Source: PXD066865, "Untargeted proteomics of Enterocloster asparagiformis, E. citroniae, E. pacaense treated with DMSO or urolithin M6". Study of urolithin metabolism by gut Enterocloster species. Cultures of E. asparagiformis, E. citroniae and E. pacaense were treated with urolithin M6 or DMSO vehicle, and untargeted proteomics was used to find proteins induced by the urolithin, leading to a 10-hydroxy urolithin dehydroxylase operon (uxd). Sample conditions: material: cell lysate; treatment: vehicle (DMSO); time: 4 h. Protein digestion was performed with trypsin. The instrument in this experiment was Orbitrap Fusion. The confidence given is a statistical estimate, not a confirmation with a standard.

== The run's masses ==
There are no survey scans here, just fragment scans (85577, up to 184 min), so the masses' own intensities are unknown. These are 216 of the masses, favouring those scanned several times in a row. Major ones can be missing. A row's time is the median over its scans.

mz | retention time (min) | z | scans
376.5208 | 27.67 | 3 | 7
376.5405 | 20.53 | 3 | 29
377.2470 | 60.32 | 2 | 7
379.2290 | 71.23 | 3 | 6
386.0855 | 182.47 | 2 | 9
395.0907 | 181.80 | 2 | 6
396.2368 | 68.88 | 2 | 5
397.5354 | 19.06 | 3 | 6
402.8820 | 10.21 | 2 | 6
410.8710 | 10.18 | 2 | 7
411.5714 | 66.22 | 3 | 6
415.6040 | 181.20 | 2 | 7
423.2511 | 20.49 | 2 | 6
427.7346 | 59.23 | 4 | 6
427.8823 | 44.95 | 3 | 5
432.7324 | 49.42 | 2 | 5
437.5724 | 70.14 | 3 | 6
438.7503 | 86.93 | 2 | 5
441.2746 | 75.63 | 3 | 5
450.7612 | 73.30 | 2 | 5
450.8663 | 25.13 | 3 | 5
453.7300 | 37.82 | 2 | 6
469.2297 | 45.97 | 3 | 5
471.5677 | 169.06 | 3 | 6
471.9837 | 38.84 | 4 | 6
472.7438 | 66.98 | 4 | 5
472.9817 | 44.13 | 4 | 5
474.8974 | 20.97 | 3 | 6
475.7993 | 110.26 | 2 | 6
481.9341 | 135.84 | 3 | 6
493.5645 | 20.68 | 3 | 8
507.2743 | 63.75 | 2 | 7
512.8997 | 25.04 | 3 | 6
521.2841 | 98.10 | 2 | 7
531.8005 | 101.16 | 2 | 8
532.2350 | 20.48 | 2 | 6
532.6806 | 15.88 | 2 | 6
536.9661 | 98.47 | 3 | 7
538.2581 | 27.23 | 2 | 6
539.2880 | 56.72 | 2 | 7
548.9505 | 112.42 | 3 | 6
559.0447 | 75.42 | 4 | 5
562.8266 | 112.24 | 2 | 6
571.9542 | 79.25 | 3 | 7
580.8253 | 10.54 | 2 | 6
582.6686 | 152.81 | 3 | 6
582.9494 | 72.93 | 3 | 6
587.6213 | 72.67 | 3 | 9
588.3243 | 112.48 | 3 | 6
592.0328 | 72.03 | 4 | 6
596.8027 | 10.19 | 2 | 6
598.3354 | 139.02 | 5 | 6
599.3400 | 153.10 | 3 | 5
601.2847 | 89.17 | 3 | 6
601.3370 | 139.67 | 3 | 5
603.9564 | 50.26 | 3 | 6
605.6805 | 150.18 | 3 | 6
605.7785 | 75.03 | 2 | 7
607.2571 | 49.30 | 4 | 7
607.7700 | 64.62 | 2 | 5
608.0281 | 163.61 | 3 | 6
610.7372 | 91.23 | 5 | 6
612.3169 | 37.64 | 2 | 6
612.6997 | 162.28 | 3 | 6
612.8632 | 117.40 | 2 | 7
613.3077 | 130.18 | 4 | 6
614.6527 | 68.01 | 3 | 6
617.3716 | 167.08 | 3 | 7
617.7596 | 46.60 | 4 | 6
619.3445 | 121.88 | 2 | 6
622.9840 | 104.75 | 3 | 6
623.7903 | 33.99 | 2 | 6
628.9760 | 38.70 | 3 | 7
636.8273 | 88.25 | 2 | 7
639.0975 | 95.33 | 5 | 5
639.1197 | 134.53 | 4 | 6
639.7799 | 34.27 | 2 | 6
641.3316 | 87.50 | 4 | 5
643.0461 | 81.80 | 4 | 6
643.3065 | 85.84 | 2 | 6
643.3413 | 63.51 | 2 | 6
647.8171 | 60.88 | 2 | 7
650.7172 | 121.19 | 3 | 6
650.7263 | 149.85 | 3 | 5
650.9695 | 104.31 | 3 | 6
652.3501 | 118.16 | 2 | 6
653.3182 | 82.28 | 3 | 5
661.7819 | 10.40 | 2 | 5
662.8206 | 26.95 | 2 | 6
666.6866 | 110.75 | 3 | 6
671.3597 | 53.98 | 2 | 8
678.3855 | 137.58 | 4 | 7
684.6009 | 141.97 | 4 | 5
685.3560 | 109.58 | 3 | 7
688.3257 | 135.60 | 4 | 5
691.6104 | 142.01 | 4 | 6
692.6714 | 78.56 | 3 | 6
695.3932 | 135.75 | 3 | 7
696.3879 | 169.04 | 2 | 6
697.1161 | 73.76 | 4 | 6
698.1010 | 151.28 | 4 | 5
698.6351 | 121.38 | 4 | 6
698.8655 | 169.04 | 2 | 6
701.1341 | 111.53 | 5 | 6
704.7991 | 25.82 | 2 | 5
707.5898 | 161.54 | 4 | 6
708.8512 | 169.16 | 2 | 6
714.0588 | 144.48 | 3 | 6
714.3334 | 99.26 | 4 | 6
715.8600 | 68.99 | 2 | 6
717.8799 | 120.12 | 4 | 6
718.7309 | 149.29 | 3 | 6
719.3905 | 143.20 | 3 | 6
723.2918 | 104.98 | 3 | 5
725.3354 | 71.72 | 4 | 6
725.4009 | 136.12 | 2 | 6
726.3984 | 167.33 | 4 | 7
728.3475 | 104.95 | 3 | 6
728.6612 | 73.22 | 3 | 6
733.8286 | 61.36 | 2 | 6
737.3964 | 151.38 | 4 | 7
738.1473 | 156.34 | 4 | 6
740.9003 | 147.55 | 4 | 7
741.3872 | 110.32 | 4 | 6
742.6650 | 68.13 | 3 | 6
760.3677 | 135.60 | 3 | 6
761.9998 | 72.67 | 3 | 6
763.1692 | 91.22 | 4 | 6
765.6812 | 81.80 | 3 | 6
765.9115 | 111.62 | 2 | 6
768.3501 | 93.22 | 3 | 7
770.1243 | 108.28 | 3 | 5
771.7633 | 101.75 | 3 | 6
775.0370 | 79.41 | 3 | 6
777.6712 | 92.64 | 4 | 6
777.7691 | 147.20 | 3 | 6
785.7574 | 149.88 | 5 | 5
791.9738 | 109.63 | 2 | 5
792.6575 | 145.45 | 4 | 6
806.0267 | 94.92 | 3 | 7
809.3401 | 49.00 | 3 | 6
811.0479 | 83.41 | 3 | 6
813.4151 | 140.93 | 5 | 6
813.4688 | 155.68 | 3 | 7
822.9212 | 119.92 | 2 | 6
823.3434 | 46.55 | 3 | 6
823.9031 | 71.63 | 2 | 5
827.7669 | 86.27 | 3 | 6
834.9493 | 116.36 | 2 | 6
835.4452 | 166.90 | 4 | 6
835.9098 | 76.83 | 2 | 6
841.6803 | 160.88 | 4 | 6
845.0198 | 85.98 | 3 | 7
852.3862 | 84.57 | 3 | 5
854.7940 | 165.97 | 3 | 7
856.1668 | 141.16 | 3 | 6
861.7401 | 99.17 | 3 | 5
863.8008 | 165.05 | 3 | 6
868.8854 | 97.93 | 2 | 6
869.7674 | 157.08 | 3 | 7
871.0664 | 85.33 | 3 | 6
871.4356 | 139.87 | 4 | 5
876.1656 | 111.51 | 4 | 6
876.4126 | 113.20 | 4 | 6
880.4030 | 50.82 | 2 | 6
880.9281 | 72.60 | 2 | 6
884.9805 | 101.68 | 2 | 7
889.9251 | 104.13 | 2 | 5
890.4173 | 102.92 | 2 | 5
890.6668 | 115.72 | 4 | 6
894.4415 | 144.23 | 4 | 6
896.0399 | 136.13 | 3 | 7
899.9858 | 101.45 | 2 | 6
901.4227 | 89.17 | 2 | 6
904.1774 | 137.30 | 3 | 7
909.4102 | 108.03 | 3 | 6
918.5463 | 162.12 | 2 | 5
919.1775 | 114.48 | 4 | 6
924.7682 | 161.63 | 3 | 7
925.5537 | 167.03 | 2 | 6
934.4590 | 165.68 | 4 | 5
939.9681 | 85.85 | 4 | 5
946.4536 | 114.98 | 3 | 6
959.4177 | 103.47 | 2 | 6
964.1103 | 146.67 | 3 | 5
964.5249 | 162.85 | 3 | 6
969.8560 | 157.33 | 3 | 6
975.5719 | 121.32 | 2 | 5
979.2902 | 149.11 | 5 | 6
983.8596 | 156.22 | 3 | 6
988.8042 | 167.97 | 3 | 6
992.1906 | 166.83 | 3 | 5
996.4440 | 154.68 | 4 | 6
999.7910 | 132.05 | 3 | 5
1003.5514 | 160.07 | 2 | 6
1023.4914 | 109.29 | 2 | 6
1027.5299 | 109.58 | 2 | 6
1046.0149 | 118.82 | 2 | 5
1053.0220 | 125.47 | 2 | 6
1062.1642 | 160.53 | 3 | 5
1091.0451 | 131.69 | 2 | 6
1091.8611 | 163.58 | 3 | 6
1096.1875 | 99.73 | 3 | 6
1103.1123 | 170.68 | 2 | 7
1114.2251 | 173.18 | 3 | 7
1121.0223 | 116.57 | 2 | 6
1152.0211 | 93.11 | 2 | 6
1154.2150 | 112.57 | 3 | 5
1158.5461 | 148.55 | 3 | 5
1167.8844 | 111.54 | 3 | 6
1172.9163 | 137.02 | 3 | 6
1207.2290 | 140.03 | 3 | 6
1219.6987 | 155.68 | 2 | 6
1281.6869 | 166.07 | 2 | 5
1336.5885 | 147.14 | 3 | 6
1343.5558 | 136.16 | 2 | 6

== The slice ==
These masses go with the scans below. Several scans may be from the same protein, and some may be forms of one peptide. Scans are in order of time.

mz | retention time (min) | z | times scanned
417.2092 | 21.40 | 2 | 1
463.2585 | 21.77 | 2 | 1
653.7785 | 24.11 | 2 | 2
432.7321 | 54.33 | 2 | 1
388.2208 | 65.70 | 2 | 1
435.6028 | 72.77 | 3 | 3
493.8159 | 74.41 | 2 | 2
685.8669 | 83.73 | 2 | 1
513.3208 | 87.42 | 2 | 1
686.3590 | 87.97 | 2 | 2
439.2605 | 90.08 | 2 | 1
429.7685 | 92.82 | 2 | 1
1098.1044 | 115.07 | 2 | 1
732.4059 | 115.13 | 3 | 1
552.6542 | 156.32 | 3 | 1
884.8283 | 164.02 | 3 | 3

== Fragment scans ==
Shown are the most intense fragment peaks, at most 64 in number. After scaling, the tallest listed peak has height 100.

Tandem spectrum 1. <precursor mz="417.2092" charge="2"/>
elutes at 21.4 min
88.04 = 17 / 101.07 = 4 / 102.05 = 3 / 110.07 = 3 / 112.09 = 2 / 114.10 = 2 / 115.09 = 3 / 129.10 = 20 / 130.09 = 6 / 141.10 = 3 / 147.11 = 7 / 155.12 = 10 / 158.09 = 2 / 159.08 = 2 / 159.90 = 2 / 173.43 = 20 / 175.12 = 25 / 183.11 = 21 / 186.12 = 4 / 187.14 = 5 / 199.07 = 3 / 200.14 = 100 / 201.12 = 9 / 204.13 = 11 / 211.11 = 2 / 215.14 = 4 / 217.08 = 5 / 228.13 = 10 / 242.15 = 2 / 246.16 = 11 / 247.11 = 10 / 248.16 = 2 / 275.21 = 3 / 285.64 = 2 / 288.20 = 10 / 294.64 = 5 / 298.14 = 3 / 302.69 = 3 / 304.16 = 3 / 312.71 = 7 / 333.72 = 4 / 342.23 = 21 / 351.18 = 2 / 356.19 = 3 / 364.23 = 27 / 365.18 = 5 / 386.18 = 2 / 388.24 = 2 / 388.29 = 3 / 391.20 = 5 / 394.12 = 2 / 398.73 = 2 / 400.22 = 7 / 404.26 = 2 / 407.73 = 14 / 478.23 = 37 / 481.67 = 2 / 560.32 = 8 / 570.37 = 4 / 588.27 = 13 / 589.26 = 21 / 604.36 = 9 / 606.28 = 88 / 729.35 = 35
Labelled peaks:
y1 +R	175.12
y2 +E	304.16
y3 +S	391.20
y4 +S	478.23
y5 +Q	606.28
b2 +NI	228.13
b3 +Q	356.19
y1-NH3	158.09
y5-H2O	588.27
y5-NH3	589.26
y5-H2O^2	294.64
y6-H2O^2	351.18
b2-NH3	211.11
a2	200.14
int SE-H2O	199.07
int SE	217.08
int IQ	242.15
Imm-Q	101.07
Imm-E	102.05
Imm-R-NH3	112.09
Best hit: NIQSSER
Probability: 0.99
Other possibilities: none
Source protein: Sugar ABC transporter ATP-binding protein (WMQ36_17745, A0ABV1D8V5, Enterocloster hominis)

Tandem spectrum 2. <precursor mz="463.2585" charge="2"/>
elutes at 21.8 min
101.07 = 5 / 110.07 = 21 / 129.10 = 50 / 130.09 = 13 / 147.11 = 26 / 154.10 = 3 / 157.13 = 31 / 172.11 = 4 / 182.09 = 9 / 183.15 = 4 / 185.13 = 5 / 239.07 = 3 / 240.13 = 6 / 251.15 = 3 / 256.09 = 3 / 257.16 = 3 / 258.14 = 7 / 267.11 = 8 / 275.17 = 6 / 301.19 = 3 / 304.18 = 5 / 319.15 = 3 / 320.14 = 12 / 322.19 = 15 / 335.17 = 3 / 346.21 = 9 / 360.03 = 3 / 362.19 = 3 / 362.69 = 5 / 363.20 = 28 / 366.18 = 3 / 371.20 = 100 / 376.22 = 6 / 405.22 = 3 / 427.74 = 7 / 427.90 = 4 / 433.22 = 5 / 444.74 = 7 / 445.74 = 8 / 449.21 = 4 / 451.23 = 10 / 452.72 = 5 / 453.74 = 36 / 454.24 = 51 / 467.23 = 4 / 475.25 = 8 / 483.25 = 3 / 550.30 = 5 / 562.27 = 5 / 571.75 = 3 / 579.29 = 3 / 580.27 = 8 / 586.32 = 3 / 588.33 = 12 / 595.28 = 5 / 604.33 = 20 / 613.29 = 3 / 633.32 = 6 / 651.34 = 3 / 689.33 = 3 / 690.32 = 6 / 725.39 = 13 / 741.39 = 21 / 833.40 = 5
Labelled peaks:
y1 +K	147.11
y2 +Q	275.17
y3 +T	376.22
y5 +EV	604.33
y6 +H	741.39
y6^2	371.20
y7^2 +I	427.74
b2 +AI	185.13
b3 +H	322.19
b4 +E	451.23
b5 +V	550.30
b6 +T	651.34
y1-H2O	129.10
y1-NH3	130.09
y2-H2O	257.16
y2-NH3	258.14
y5-H2O	586.32
y6-H2O^2	362.19
y6-NH3^2	362.69
b3-H2O	304.18
b4-H2O	433.22
a2	157.13
int IH	251.15
int HE	267.11
int HEV	366.18
int HEVT	467.23
Imm-Q	101.07
Imm-H	110.07
Best hit: AIHEVTQK
Probability: 0.99
Other possibilities: none
Source protein: Sugar ABC transporter ATP-binding protein (WMQ36_17745, A0ABV1D8V5, Enterocloster hominis)

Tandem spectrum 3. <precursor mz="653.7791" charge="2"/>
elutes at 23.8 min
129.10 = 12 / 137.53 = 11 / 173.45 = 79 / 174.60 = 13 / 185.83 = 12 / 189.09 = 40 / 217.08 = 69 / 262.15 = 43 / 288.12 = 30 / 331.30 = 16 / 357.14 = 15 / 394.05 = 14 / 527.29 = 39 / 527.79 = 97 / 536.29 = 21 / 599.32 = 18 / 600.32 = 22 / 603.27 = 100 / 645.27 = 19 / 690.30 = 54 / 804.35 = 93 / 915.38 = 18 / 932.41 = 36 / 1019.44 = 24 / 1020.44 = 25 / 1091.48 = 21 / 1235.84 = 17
Labelled peaks:
y2 +SR	262.15
y5 +PED	603.27
y6 +S	690.30
y7 +N	804.35
y8 +Q	932.41
y9 +S	1019.44
b2 +SE	217.08
b3 +A	288.12
y8-NH3	915.38
b4-H2O	357.14
a2	189.09
parent-NH3^2	645.27
y9+i	1020.44
Best hit: SEASQNSPEDSR
Probability: 0.99
Other possibilities: none
Source protein: DUF4190 domain-containing protein (WMQ36_22110, A0ABV1DER2, Enterocloster hominis)

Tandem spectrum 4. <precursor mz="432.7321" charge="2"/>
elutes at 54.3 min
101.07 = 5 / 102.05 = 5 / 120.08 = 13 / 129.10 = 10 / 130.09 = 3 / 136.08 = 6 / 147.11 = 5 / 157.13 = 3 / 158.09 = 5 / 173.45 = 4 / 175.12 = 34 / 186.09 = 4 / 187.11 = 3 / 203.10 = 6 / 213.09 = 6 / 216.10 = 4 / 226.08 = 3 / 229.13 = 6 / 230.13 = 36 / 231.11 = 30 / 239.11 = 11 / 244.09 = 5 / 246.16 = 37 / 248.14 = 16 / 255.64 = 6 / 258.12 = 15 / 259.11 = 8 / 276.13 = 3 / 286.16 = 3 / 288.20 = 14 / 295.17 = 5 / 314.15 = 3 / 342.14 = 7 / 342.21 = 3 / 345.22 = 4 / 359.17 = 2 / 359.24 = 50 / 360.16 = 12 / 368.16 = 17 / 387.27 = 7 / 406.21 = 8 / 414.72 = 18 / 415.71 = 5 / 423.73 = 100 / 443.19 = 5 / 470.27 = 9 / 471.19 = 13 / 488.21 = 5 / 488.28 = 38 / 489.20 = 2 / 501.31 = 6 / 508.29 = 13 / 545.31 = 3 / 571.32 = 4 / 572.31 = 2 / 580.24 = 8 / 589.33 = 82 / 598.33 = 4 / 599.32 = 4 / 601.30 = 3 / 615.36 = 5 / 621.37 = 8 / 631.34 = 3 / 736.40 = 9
Labelled peaks:
y1 +R	175.12
y2 +A	246.16
y3 +I	359.24
y4 +E	488.28
y5 +T	589.33
y5^2	295.17
y6 +F	736.40
b2 +QF	276.13
y1-NH3	158.09
y2-NH3	229.13
y3-NH3	342.21
y4-H2O	470.27
y5-H2O	571.32
y5-NH3	572.31
y5-H2O^2	286.16
b2-H2O	258.12
b2-NH3	259.11
b3-H2O	359.17
b3-NH3	360.16
b4-H2O	488.21
b4-NH3	489.20
b5-H2O	601.30
a1	101.07
a2	248.14
parent-H2O^2	423.73
Imm-E	102.05
Imm-F	120.08
Best hit: QFTEIAR
Probability: 0.95
Other possibilities: none
Source protein: Sugar ABC transporter ATP-binding protein (WMQ36_17745, A0ABV1D8V5, Enterocloster hominis)

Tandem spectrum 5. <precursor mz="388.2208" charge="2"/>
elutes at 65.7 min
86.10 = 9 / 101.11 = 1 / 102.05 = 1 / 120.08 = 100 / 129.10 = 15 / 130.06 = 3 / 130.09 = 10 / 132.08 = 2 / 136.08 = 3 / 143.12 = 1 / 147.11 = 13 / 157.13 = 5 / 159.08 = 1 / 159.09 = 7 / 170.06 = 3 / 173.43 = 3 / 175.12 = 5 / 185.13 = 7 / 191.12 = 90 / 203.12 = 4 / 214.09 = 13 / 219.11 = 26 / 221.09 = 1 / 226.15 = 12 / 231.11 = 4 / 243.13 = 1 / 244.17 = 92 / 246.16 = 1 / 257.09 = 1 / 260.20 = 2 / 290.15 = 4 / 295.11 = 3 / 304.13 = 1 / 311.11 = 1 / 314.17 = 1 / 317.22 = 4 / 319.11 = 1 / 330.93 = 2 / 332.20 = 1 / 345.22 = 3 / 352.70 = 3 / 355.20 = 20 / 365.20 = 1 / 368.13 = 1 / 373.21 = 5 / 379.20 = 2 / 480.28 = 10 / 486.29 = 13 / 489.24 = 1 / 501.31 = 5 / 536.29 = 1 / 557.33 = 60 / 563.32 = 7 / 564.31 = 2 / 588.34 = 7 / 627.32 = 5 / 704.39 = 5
Labelled peaks:
y1 +K	147.11
y2 +P	244.17
y3 +E	373.21
y4 +L	486.29
y5 +A	557.33
y6 +F	704.39
y6^2	352.70
b2 +AF	219.11
b3 +A	290.15
y1-H2O	129.10
y1-NH3	130.09
y2-H2O	226.15
y3-H2O	355.20
a2	191.12
int AL-CO	157.13
int AL	185.13
int LE	243.13
int ALE	314.17
int FAL	332.20
Imm-L/I	86.10
Imm-K	101.11
Imm-E	102.05
Imm-F	120.08
Best hit: AFALEPK
Probability: 0.99
Other possibilities: none
Source protein: Sugar ABC transporter ATP-binding protein (WMQ36_17745, A0ABV1D8V5, Enterocloster hominis)

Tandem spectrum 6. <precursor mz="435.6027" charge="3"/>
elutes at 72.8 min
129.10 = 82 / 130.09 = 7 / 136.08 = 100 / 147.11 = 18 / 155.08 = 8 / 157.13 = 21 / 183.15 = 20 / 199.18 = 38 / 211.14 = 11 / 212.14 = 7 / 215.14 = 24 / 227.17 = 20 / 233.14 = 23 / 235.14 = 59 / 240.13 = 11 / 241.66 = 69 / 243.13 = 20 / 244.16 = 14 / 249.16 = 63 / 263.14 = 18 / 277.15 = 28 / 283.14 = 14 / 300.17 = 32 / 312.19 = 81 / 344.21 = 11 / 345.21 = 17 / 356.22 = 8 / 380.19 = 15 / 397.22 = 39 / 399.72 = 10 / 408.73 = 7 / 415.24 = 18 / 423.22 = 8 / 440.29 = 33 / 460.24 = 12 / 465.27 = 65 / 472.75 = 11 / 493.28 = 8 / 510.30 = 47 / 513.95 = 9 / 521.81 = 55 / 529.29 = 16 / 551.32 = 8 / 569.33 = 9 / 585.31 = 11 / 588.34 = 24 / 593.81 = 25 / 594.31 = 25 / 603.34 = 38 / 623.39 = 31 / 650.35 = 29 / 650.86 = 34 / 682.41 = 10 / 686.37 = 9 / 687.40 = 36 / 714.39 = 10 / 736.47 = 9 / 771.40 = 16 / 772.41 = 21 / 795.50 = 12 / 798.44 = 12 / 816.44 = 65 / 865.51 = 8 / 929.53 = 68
Labelled peaks: none made
Best hit: no confident match

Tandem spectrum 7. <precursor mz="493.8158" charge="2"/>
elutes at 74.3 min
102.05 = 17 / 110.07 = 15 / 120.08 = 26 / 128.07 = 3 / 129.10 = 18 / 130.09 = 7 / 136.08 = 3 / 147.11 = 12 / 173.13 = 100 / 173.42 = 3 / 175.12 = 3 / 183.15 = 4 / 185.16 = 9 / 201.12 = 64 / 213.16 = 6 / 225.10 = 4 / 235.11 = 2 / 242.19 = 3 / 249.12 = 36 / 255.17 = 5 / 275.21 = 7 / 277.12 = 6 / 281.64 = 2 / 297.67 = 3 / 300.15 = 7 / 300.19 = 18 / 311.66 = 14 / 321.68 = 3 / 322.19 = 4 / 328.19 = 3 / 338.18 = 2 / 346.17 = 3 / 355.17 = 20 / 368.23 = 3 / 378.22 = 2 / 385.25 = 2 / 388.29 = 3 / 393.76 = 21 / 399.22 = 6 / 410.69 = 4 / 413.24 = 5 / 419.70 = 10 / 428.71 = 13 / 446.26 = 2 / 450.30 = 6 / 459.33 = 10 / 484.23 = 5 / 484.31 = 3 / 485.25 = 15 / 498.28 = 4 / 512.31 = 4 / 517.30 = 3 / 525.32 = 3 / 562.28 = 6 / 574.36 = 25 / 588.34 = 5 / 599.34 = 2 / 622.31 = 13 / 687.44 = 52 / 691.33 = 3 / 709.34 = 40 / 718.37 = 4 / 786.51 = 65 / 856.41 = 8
Labelled peaks:
y1 +K	147.11
y2 +K	275.21
y3 +L	388.29
y4 +A	459.33
y5 +D	574.36
y6 +L	687.44
y7 +V	786.51
y7^2	393.76
y8^2 +L	450.30
b2 +SL	201.12
b3 +V	300.19
b6 +LDA	599.34
y1-H2O	129.10
y1-NH3	130.09
y7-NH3^2	385.25
a2	173.13
int LV-CO	185.16
int LV	213.16
int LK	242.19
int LDA	300.15
int VLD	328.19
int VLDA	399.22
int LDAL	413.24
Best hit: SLVLDALKK
Probability: 0.99
Other possibilities: none
Source protein: Sugar ABC transporter ATP-binding protein (WMQ36_17745, A0ABV1D8V5, Enterocloster hominis)

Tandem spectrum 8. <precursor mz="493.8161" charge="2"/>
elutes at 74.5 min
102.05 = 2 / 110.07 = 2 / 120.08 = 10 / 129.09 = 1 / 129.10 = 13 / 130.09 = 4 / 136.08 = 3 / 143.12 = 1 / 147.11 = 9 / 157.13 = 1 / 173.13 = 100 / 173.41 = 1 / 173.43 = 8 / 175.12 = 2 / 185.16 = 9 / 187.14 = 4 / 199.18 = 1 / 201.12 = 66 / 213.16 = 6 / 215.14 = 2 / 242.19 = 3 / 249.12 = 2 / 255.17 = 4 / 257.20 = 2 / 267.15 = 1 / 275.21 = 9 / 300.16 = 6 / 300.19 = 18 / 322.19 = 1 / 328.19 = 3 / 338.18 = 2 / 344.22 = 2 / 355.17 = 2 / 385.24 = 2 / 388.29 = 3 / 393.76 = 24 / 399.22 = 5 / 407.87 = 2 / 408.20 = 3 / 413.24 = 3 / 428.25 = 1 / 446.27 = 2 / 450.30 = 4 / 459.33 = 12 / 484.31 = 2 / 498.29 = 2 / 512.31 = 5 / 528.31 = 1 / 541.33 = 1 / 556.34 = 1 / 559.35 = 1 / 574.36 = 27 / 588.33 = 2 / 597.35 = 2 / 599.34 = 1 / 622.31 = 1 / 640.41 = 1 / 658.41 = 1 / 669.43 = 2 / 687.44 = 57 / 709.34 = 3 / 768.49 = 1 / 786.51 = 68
Same precursor as scan 7 and at about the same time. Shared peaks include that scan's y2, y3, y4, y5, y6, y7, y7^2 and y8^2.
Labelled peaks:
y1 +K	147.11
y2 +K	275.21
y3 +L	388.29
y4 +A	459.33
y5 +D	574.36
y6 +L	687.44
y6^2	344.22
y7 +V	786.51
y7^2	393.76
y8^2 +L	450.30
b2 +SL	201.12
b3 +V	300.19
b6 +LDA	599.34
y1-H2O	129.10
y1-NH3	130.09
y2-H2O	257.20
y5-H2O	556.34
y6-H2O	669.43
y7-H2O	768.49
y7-NH3^2	385.24
a2	173.13
int LV-CO	185.16
int LV	213.16
int LK	242.19
int LDA	300.16
int VLD	328.19
int VLDA	399.22
int LDAL	413.24
int DALK	428.25
Best hit: SLVLDALKK
Probability: 0.99
Other possibilities: none
Source protein: Sugar ABC transporter ATP-binding protein (WMQ36_17745, A0ABV1D8V5, Enterocloster hominis)

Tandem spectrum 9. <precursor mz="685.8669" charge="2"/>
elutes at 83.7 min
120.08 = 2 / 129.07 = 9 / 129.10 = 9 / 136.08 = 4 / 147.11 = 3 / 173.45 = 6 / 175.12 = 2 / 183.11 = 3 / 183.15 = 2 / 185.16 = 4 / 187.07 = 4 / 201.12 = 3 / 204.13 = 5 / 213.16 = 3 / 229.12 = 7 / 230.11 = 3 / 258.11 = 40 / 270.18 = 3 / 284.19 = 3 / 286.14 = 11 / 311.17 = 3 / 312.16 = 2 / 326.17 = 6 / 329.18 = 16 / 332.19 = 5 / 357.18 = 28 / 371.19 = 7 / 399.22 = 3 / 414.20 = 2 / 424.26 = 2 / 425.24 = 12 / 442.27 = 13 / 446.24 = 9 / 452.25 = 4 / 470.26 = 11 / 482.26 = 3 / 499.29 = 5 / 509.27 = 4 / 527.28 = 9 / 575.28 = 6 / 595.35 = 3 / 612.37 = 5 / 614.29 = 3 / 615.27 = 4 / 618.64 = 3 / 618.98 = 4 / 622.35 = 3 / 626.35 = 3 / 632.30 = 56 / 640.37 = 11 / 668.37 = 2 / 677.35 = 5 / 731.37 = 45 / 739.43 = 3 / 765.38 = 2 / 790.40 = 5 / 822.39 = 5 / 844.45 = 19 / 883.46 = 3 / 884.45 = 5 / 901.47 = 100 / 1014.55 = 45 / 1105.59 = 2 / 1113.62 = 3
Labelled peaks:
y1 +K	147.11
y2 +G	204.13
y4 +GA	332.19
y5 +N	446.24
y6 +E	575.28
y7 +G	632.30
y8 +V	731.37
y9 +L	844.45
y10 +G	901.47
y11 +L	1014.55
y12 +V	1113.62
b2 +AG	129.07
b3 +E	258.11
b4 +V	357.18
b5 +L	470.26
b6 +G	527.28
b7 +L	640.37
b8 +V	739.43
y1-H2O	129.10
y7-H2O	614.29
y7-NH3	615.27
y10-H2O	883.46
y10-NH3	884.45
b5-H2O	452.25
b6-H2O	509.27
b7-H2O	622.35
a3	230.11
a4	329.18
a5	442.27
a6	499.29
a7	612.37
parent-NH3^2	677.35
int VL-CO	185.16
int GE	187.07
int EV-CO	201.12
int VL	213.16
int EV	229.12
int VLG	270.18
int LGL	284.19
int GEV	286.14
int GEVL	399.22
Best hit: AGEVLGLVGENGAGK
Probability: 0.99
Other possibilities: none
Source protein: Sugar ABC transporter ATP-binding protein (WMQ36_17745, A0ABV1D8V5, Enterocloster hominis)

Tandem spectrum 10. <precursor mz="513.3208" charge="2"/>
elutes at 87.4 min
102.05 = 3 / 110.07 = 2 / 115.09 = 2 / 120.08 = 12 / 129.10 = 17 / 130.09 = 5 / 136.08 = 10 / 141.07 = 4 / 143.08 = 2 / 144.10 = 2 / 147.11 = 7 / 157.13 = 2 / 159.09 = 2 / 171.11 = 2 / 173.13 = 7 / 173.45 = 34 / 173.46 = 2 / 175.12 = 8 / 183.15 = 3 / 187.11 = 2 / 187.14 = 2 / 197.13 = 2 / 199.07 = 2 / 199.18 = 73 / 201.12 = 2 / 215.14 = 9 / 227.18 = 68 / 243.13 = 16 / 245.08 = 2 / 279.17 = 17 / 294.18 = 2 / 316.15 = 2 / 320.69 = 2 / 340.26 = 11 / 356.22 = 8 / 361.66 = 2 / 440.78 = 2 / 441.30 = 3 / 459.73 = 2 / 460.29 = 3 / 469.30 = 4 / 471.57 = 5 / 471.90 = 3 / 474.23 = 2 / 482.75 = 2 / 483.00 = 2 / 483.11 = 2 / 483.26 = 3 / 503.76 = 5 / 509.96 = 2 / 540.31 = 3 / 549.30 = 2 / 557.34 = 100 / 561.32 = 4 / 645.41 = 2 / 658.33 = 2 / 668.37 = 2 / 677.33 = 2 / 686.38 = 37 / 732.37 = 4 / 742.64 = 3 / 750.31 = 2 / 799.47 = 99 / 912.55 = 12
Labelled peaks:
y1 +R	175.12
y4 +SVV	460.29
y5 +P	557.34
y5^2	279.17
y6 +E	686.38
y7 +L	799.47
y8 +L	912.55
b2 +IL	227.18
b3 +L	340.26
b4 +E	469.30
y5-NH3	540.31
y6-H2O	668.37
a2	199.18
a4	441.30
int SV	187.11
int LE-CO	215.14
int LE	243.13
int LLE	356.22
Imm-E	102.05
Best hit: ILLEPSVVR
Probability: 0.99
Other possibilities: none
Source protein: FadR/GntR family transcriptional regulator (WMQ36_01620, A0ABV1D0X8, Enterocloster hominis)

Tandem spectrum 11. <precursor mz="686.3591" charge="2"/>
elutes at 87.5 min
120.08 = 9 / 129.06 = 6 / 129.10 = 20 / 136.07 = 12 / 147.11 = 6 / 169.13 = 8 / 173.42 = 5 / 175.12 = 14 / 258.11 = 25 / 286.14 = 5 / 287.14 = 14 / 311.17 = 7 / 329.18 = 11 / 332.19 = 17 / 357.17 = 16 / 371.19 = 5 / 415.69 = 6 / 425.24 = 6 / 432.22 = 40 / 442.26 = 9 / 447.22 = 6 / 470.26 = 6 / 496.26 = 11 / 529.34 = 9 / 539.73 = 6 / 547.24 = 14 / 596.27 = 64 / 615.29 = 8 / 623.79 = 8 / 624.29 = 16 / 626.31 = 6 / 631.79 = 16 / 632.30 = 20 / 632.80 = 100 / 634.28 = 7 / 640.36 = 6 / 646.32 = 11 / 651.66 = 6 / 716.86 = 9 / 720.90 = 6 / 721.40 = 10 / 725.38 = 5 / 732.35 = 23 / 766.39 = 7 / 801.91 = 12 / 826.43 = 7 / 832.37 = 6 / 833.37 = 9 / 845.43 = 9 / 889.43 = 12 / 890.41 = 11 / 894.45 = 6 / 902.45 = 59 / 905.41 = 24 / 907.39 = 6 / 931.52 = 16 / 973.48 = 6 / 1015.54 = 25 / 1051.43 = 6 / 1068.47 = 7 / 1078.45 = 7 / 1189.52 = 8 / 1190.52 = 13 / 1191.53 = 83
Compared with scan 9, this peptide measures about 0.98 Da heavier. Recurring here: scan 9's b2, b3, b4, b5, b7, y1 and y4. Shifted by that mass: scan 9's y5 to 447.22, y8 to 732.35, y9 to 845.43, y10 to 902.45, y11 to 1015.54.
Labelled peaks:
y1 +K	147.11
y4 +GAG	332.19
y5 +N(+0.98)	447.22
y8 +VGE	732.35
y9 +L	845.43
y10 +G	902.45
y11 +L	1015.54
b2 +AG	129.06
b3 +E	258.11
b4 +V	357.17
b5 +L	470.26
b7 +GL	640.36
y1-H2O	129.10
a4	329.18
a5	442.26
int GEV	286.14
Best hit: AGEVLGLVGEN(+0.98)GAGK
Probability: 0.90
Other possibilities: none
Source protein: Sugar ABC transporter ATP-binding protein (WMQ36_17745, A0ABV1D8V5, Enterocloster hominis)

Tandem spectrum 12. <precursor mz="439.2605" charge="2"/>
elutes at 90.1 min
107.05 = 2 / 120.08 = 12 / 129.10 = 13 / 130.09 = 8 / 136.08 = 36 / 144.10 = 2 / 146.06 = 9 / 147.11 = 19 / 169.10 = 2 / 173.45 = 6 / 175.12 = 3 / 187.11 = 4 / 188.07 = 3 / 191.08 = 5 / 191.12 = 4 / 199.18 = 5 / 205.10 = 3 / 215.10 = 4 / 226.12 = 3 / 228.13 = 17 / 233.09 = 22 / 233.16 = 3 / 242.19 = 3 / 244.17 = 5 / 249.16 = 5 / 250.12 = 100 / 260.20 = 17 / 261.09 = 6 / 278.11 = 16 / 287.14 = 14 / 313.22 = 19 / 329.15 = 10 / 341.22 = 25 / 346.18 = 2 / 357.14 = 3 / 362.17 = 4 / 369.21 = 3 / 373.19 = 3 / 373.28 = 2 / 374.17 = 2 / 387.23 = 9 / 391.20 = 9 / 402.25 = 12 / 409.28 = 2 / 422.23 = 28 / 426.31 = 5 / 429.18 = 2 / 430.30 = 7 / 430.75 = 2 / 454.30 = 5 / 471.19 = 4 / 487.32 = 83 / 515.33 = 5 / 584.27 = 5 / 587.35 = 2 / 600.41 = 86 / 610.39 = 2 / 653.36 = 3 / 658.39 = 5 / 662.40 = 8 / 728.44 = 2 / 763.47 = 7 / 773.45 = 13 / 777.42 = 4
Labelled peaks:
y1 +K	147.11
y2 +I	260.20
y3 +L	373.28
y4 +G	430.30
y5 +G	487.32
y5^2	244.17
y6 +L	600.41
y7 +Y	763.47
b2 +NY	278.11
b3 +L	391.20
y1-H2O	129.10
y1-NH3	130.09
y2-H2O	242.19
b2-NH3	261.09
b3-H2O	373.19
b3-NH3	374.17
a2	250.12
parent-NH3^2	430.75
int LGG	228.13
int LGGL	341.22
Imm-Y	136.08
Best hit: NYLGGLIK
Probability: 0.99
Other possibilities: none
Source protein: Sugar ABC transporter ATP-binding protein (WMQ36_17745, A0ABV1D8V5, Enterocloster hominis)

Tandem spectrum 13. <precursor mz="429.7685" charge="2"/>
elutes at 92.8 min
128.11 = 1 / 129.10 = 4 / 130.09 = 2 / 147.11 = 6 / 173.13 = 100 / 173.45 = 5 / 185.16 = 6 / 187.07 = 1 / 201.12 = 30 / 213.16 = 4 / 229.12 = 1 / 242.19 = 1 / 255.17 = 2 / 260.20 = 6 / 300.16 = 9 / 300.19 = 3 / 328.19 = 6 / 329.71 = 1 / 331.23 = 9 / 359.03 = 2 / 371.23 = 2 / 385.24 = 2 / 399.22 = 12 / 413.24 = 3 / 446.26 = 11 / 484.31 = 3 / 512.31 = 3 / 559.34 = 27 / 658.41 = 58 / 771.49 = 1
Relative to scan 7, this peptide measures about 128.09 Da lighter. Shared peaks include scan 7's b2, b3 and y1. Moved by the same mass: scan 7's y3 to 260.20 (y2 here), y4 to 331.23 (y3 here), y5 to 446.26 (y4 here), y6 to 559.34 (y5 here), y7 to 658.41 (y6 here).
Labelled peaks:
y1 +K	147.11
y2 +L	260.20
y3 +A	331.23
y4 +D	446.26
y5 +L	559.34
y6 +V	658.41
y6^2	329.71
y7 +L	771.49
b2 +SL	201.12
b3 +V	300.19
y1-H2O	129.10
y1-NH3	130.09
y2-H2O	242.19
a2	173.13
int LV-CO	185.16
int DA	187.07
int LV	213.16
int LD	229.12
int LDA	300.16
int VLD	328.19
int VLDA	399.22
int LDAL	413.24
Best hit: SLVLDALK
Probability: 0.99
Other possibilities: none
Source protein: Sugar ABC transporter ATP-binding protein (WMQ36_17745, A0ABV1D8V5, Enterocloster hominis)

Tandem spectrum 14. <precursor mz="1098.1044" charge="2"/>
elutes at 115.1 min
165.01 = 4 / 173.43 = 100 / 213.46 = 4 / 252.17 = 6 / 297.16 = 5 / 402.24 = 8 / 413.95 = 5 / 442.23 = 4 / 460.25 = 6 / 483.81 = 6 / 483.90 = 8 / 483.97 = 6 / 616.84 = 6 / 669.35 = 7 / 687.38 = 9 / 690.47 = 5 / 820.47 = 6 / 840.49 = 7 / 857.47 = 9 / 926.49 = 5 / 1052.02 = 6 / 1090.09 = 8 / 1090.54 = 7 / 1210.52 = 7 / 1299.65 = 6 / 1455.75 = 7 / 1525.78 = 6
Labelled peaks:
y5	460.25
y8 +GGL	687.38
y10 +GI	857.47
y17^2	820.47
b6	669.35
b8 +KE	926.49
Best hit: NVNLDIKEGEILGIGGLAGQGK
Probability: 0.90
Other possibilities: none
Source protein: Sugar ABC transporter ATP-binding protein (WMQ36_17745, A0ABV1D8V5, Enterocloster hominis)

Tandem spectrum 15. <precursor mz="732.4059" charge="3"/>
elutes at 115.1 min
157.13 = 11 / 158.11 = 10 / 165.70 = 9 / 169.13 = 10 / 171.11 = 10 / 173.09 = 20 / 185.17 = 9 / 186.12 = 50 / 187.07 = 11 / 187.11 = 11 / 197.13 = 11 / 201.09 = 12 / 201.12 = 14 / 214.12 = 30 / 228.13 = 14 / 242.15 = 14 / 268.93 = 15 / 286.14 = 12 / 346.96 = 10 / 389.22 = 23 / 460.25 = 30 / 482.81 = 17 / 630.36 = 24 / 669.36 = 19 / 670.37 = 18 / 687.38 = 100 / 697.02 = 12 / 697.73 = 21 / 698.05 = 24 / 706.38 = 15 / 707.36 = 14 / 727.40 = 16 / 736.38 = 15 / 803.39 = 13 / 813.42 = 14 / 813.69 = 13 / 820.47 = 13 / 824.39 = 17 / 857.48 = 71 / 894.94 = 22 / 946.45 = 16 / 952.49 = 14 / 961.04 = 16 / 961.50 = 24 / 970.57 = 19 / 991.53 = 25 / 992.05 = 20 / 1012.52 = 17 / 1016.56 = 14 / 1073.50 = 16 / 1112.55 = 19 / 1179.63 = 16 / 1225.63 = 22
The same neutral mass as scan 14, in a different charge state and at about the same time. Recurring here: that scan's b6, y5, y8, y10 and y17^2.
Labelled peaks:
y4	389.22
y5 +A	460.25
y7 +GL	630.36
y8 +G	687.38
y10 +GI	857.48
y11 +L	970.57
y17^2	820.47
y20^2 +NLD	991.53
b2 +NV	214.12
b6	669.36
b10	1112.55
b11 +I	1225.63
y2-NH3	187.11
a2	186.12
int LG	171.11
int EG	187.07
int NL	228.13
int GLA	242.15
Best hit: NVNLDIKEGEILGIGGLAGQGK
Probability: 0.90
Other possibilities: none
Source protein: Sugar ABC transporter ATP-binding protein (WMQ36_17745, A0ABV1D8V5, Enterocloster hominis)

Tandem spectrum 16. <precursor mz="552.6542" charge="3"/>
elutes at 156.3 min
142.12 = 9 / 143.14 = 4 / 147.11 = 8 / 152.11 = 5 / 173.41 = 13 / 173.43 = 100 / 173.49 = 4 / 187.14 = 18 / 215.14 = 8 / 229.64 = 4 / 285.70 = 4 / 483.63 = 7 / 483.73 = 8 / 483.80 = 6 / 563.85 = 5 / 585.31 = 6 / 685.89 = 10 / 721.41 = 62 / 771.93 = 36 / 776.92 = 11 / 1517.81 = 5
Labelled peaks:
y1 +K	147.11
y9^2	563.85
y11^2 +ED	685.89
y12^2 +A	721.41
y13^2 +T	771.93
b2 +LT	215.14
a2	187.14
Best hit: LTAEDWLRLLNALK
Probability: 0.90
Other possibilities: none
Source protein: TadZ-like receiver domain-containing protein (CLOSTASPAR_02755, C0D0G9, [Clostridium] asparagiforme)

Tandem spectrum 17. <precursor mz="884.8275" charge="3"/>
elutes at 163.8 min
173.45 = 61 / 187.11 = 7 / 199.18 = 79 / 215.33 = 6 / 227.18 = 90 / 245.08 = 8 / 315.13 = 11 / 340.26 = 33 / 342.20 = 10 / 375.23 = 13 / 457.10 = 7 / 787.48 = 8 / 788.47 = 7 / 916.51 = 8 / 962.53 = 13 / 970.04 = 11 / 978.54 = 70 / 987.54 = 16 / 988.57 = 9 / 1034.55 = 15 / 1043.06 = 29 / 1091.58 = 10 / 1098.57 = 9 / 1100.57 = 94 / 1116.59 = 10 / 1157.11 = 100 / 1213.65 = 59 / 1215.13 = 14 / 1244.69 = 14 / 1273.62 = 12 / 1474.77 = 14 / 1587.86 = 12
Labelled peaks:
y3 +SIR	375.23
y8	916.51
y9 +A	987.54
y10 +E	1116.59
y11 +K	1244.69
y13 +TE	1474.77
y14 +L	1587.86
y18^2	978.54
y19^2 +E	1043.06
y20^2 +D	1100.57
y21^2 +L	1157.11
y22^2 +I	1213.65
b2 +LL	227.18
b3 +I	340.26
y10-H2O	1098.57
y18-NH3^2	970.04
y19-NH3^2	1034.55
y20-H2O^2	1091.58
a2	199.18
int DE	245.08
int ILD	342.20
Best hit: LLILDEPTAVLTEKEAEALLDSIR
Probability: 0.99
Other possibilities: none
Source protein: Sugar ABC transporter ATP-binding protein (WMQ36_17745, A0ABV1D8V5, Enterocloster hominis)

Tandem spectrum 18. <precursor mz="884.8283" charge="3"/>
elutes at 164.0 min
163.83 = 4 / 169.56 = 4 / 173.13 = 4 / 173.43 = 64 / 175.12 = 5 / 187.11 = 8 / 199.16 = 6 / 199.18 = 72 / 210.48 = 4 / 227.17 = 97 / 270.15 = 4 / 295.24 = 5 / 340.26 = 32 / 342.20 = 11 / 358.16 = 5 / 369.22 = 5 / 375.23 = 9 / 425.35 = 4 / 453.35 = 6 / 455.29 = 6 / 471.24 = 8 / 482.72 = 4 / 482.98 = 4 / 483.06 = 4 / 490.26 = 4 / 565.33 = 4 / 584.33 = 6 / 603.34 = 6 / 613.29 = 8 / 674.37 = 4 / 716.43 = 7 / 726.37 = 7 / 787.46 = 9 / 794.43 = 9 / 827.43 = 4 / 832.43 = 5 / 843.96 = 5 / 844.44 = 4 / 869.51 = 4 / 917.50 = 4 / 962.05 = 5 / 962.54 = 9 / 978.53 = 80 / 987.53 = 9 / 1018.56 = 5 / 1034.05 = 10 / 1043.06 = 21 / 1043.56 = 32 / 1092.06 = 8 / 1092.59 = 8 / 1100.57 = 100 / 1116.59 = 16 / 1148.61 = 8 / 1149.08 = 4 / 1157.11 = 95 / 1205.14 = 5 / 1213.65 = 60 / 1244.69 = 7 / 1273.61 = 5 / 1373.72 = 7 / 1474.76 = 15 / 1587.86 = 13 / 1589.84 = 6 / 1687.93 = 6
The same precursor as scan 17 and at about the same time. Recurring here: scan 17's y11, y13, y14, y18^2, y19^2, y20^2, y21^2 and y22^2.
Labelled peaks:
y1 +R	175.12
y3 +SI	375.23
y4 +D	490.26
y5 +L	603.34
y6 +L	716.43
y7 +A	787.46
y9 +AE	987.53
y10 +E	1116.59
y11 +K	1244.69
y12 +E	1373.72
y13 +T	1474.76
y14 +L	1587.86
y14^2	794.43
y15^2 +V	843.96
y18^2 +PTA	978.53
y19^2 +E	1043.06
y20^2 +D	1100.57
y21^2 +L	1157.11
y22^2 +I	1213.65
b2 +LL	227.17
b3 +I	340.26
b4 +L	453.35
y19-H2O^2	1034.05
y20-NH3^2	1092.06
y21-NH3^2	1148.61
y22-NH3^2	1205.14
a2	199.18
a4	425.35
int PTA	270.15
int ILD	342.20
int LDE	358.16
int PTAV	369.22
int LILD	455.29
int ILDE	471.24
y19^2+i	1043.56
Best hit: LLILDEPTAVLTEKEAEALLDSIR
Probability: 0.99
Other possibilities: none
Source protein: Sugar ABC transporter ATP-binding protein (WMQ36_17745, A0ABV1D8V5, Enterocloster hominis)

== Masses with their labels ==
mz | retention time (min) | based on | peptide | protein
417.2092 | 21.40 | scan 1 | NIQSSER | Sugar ABC transporter ATP-binding protein (A0ABV1D8V5)
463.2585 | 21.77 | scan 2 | AIHEVTQK | Sugar ABC transporter ATP-binding protein (A0ABV1D8V5)
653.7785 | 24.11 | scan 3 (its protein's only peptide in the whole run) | SEASQNSPEDSR | DUF4190 domain-containing protein (A0ABV1DER2) (rests on one peptide)
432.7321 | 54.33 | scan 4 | QFTEIAR | Sugar ABC transporter ATP-binding protein (A0ABV1D8V5)
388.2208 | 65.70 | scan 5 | AFALEPK | Sugar ABC transporter ATP-binding protein (A0ABV1D8V5)
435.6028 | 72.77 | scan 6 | unknown | -
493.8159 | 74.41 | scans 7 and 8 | SLVLDALKK | Sugar ABC transporter ATP-binding protein (A0ABV1D8V5)
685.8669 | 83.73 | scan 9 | AGEVLGLVGENGAGK | Sugar ABC transporter ATP-binding protein (A0ABV1D8V5)
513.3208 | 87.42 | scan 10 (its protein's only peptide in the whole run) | ILLEPSVVR | FadR/GntR family transcriptional regulator (A0ABV1D0X8) (rests on one peptide)
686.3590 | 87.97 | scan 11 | AGEVLGLVGEN(+0.98)GAGK | Sugar ABC transporter ATP-binding protein (A0ABV1D8V5)
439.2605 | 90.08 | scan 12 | NYLGGLIK | Sugar ABC transporter ATP-binding protein (A0ABV1D8V5)
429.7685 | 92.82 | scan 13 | SLVLDALK | Sugar ABC transporter ATP-binding protein (A0ABV1D8V5)
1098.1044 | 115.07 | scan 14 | NVNLDIKEGEILGIGGLAGQGK | Sugar ABC transporter ATP-binding protein (A0ABV1D8V5)
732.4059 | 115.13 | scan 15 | NVNLDIKEGEILGIGGLAGQGK | Sugar ABC transporter ATP-binding protein (A0ABV1D8V5)
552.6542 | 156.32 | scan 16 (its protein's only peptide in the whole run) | LTAEDWLRLLNALK | TadZ-like receiver domain-containing protein (C0D0G9) (rests on one peptide)
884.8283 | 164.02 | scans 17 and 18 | LLILDEPTAVLTEKEAEALLDSIR | Sugar ABC transporter ATP-binding protein (A0ABV1D8V5)

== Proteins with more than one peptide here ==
- Scans 1, 2, 4, 5, 7, 8, 9, 11, 12, 13, 14, 15, 17 and 18: 10 peptides of Sugar ABC transporter ATP-binding protein (WMQ36_17745, A0ABV1D8V5, Enterocloster hominis). These scans cover residues 33-47, 167-173, 182-205, 261-267, 296-317, 390-397, 403-410, 442-448 and 465-473 of its 529 residues.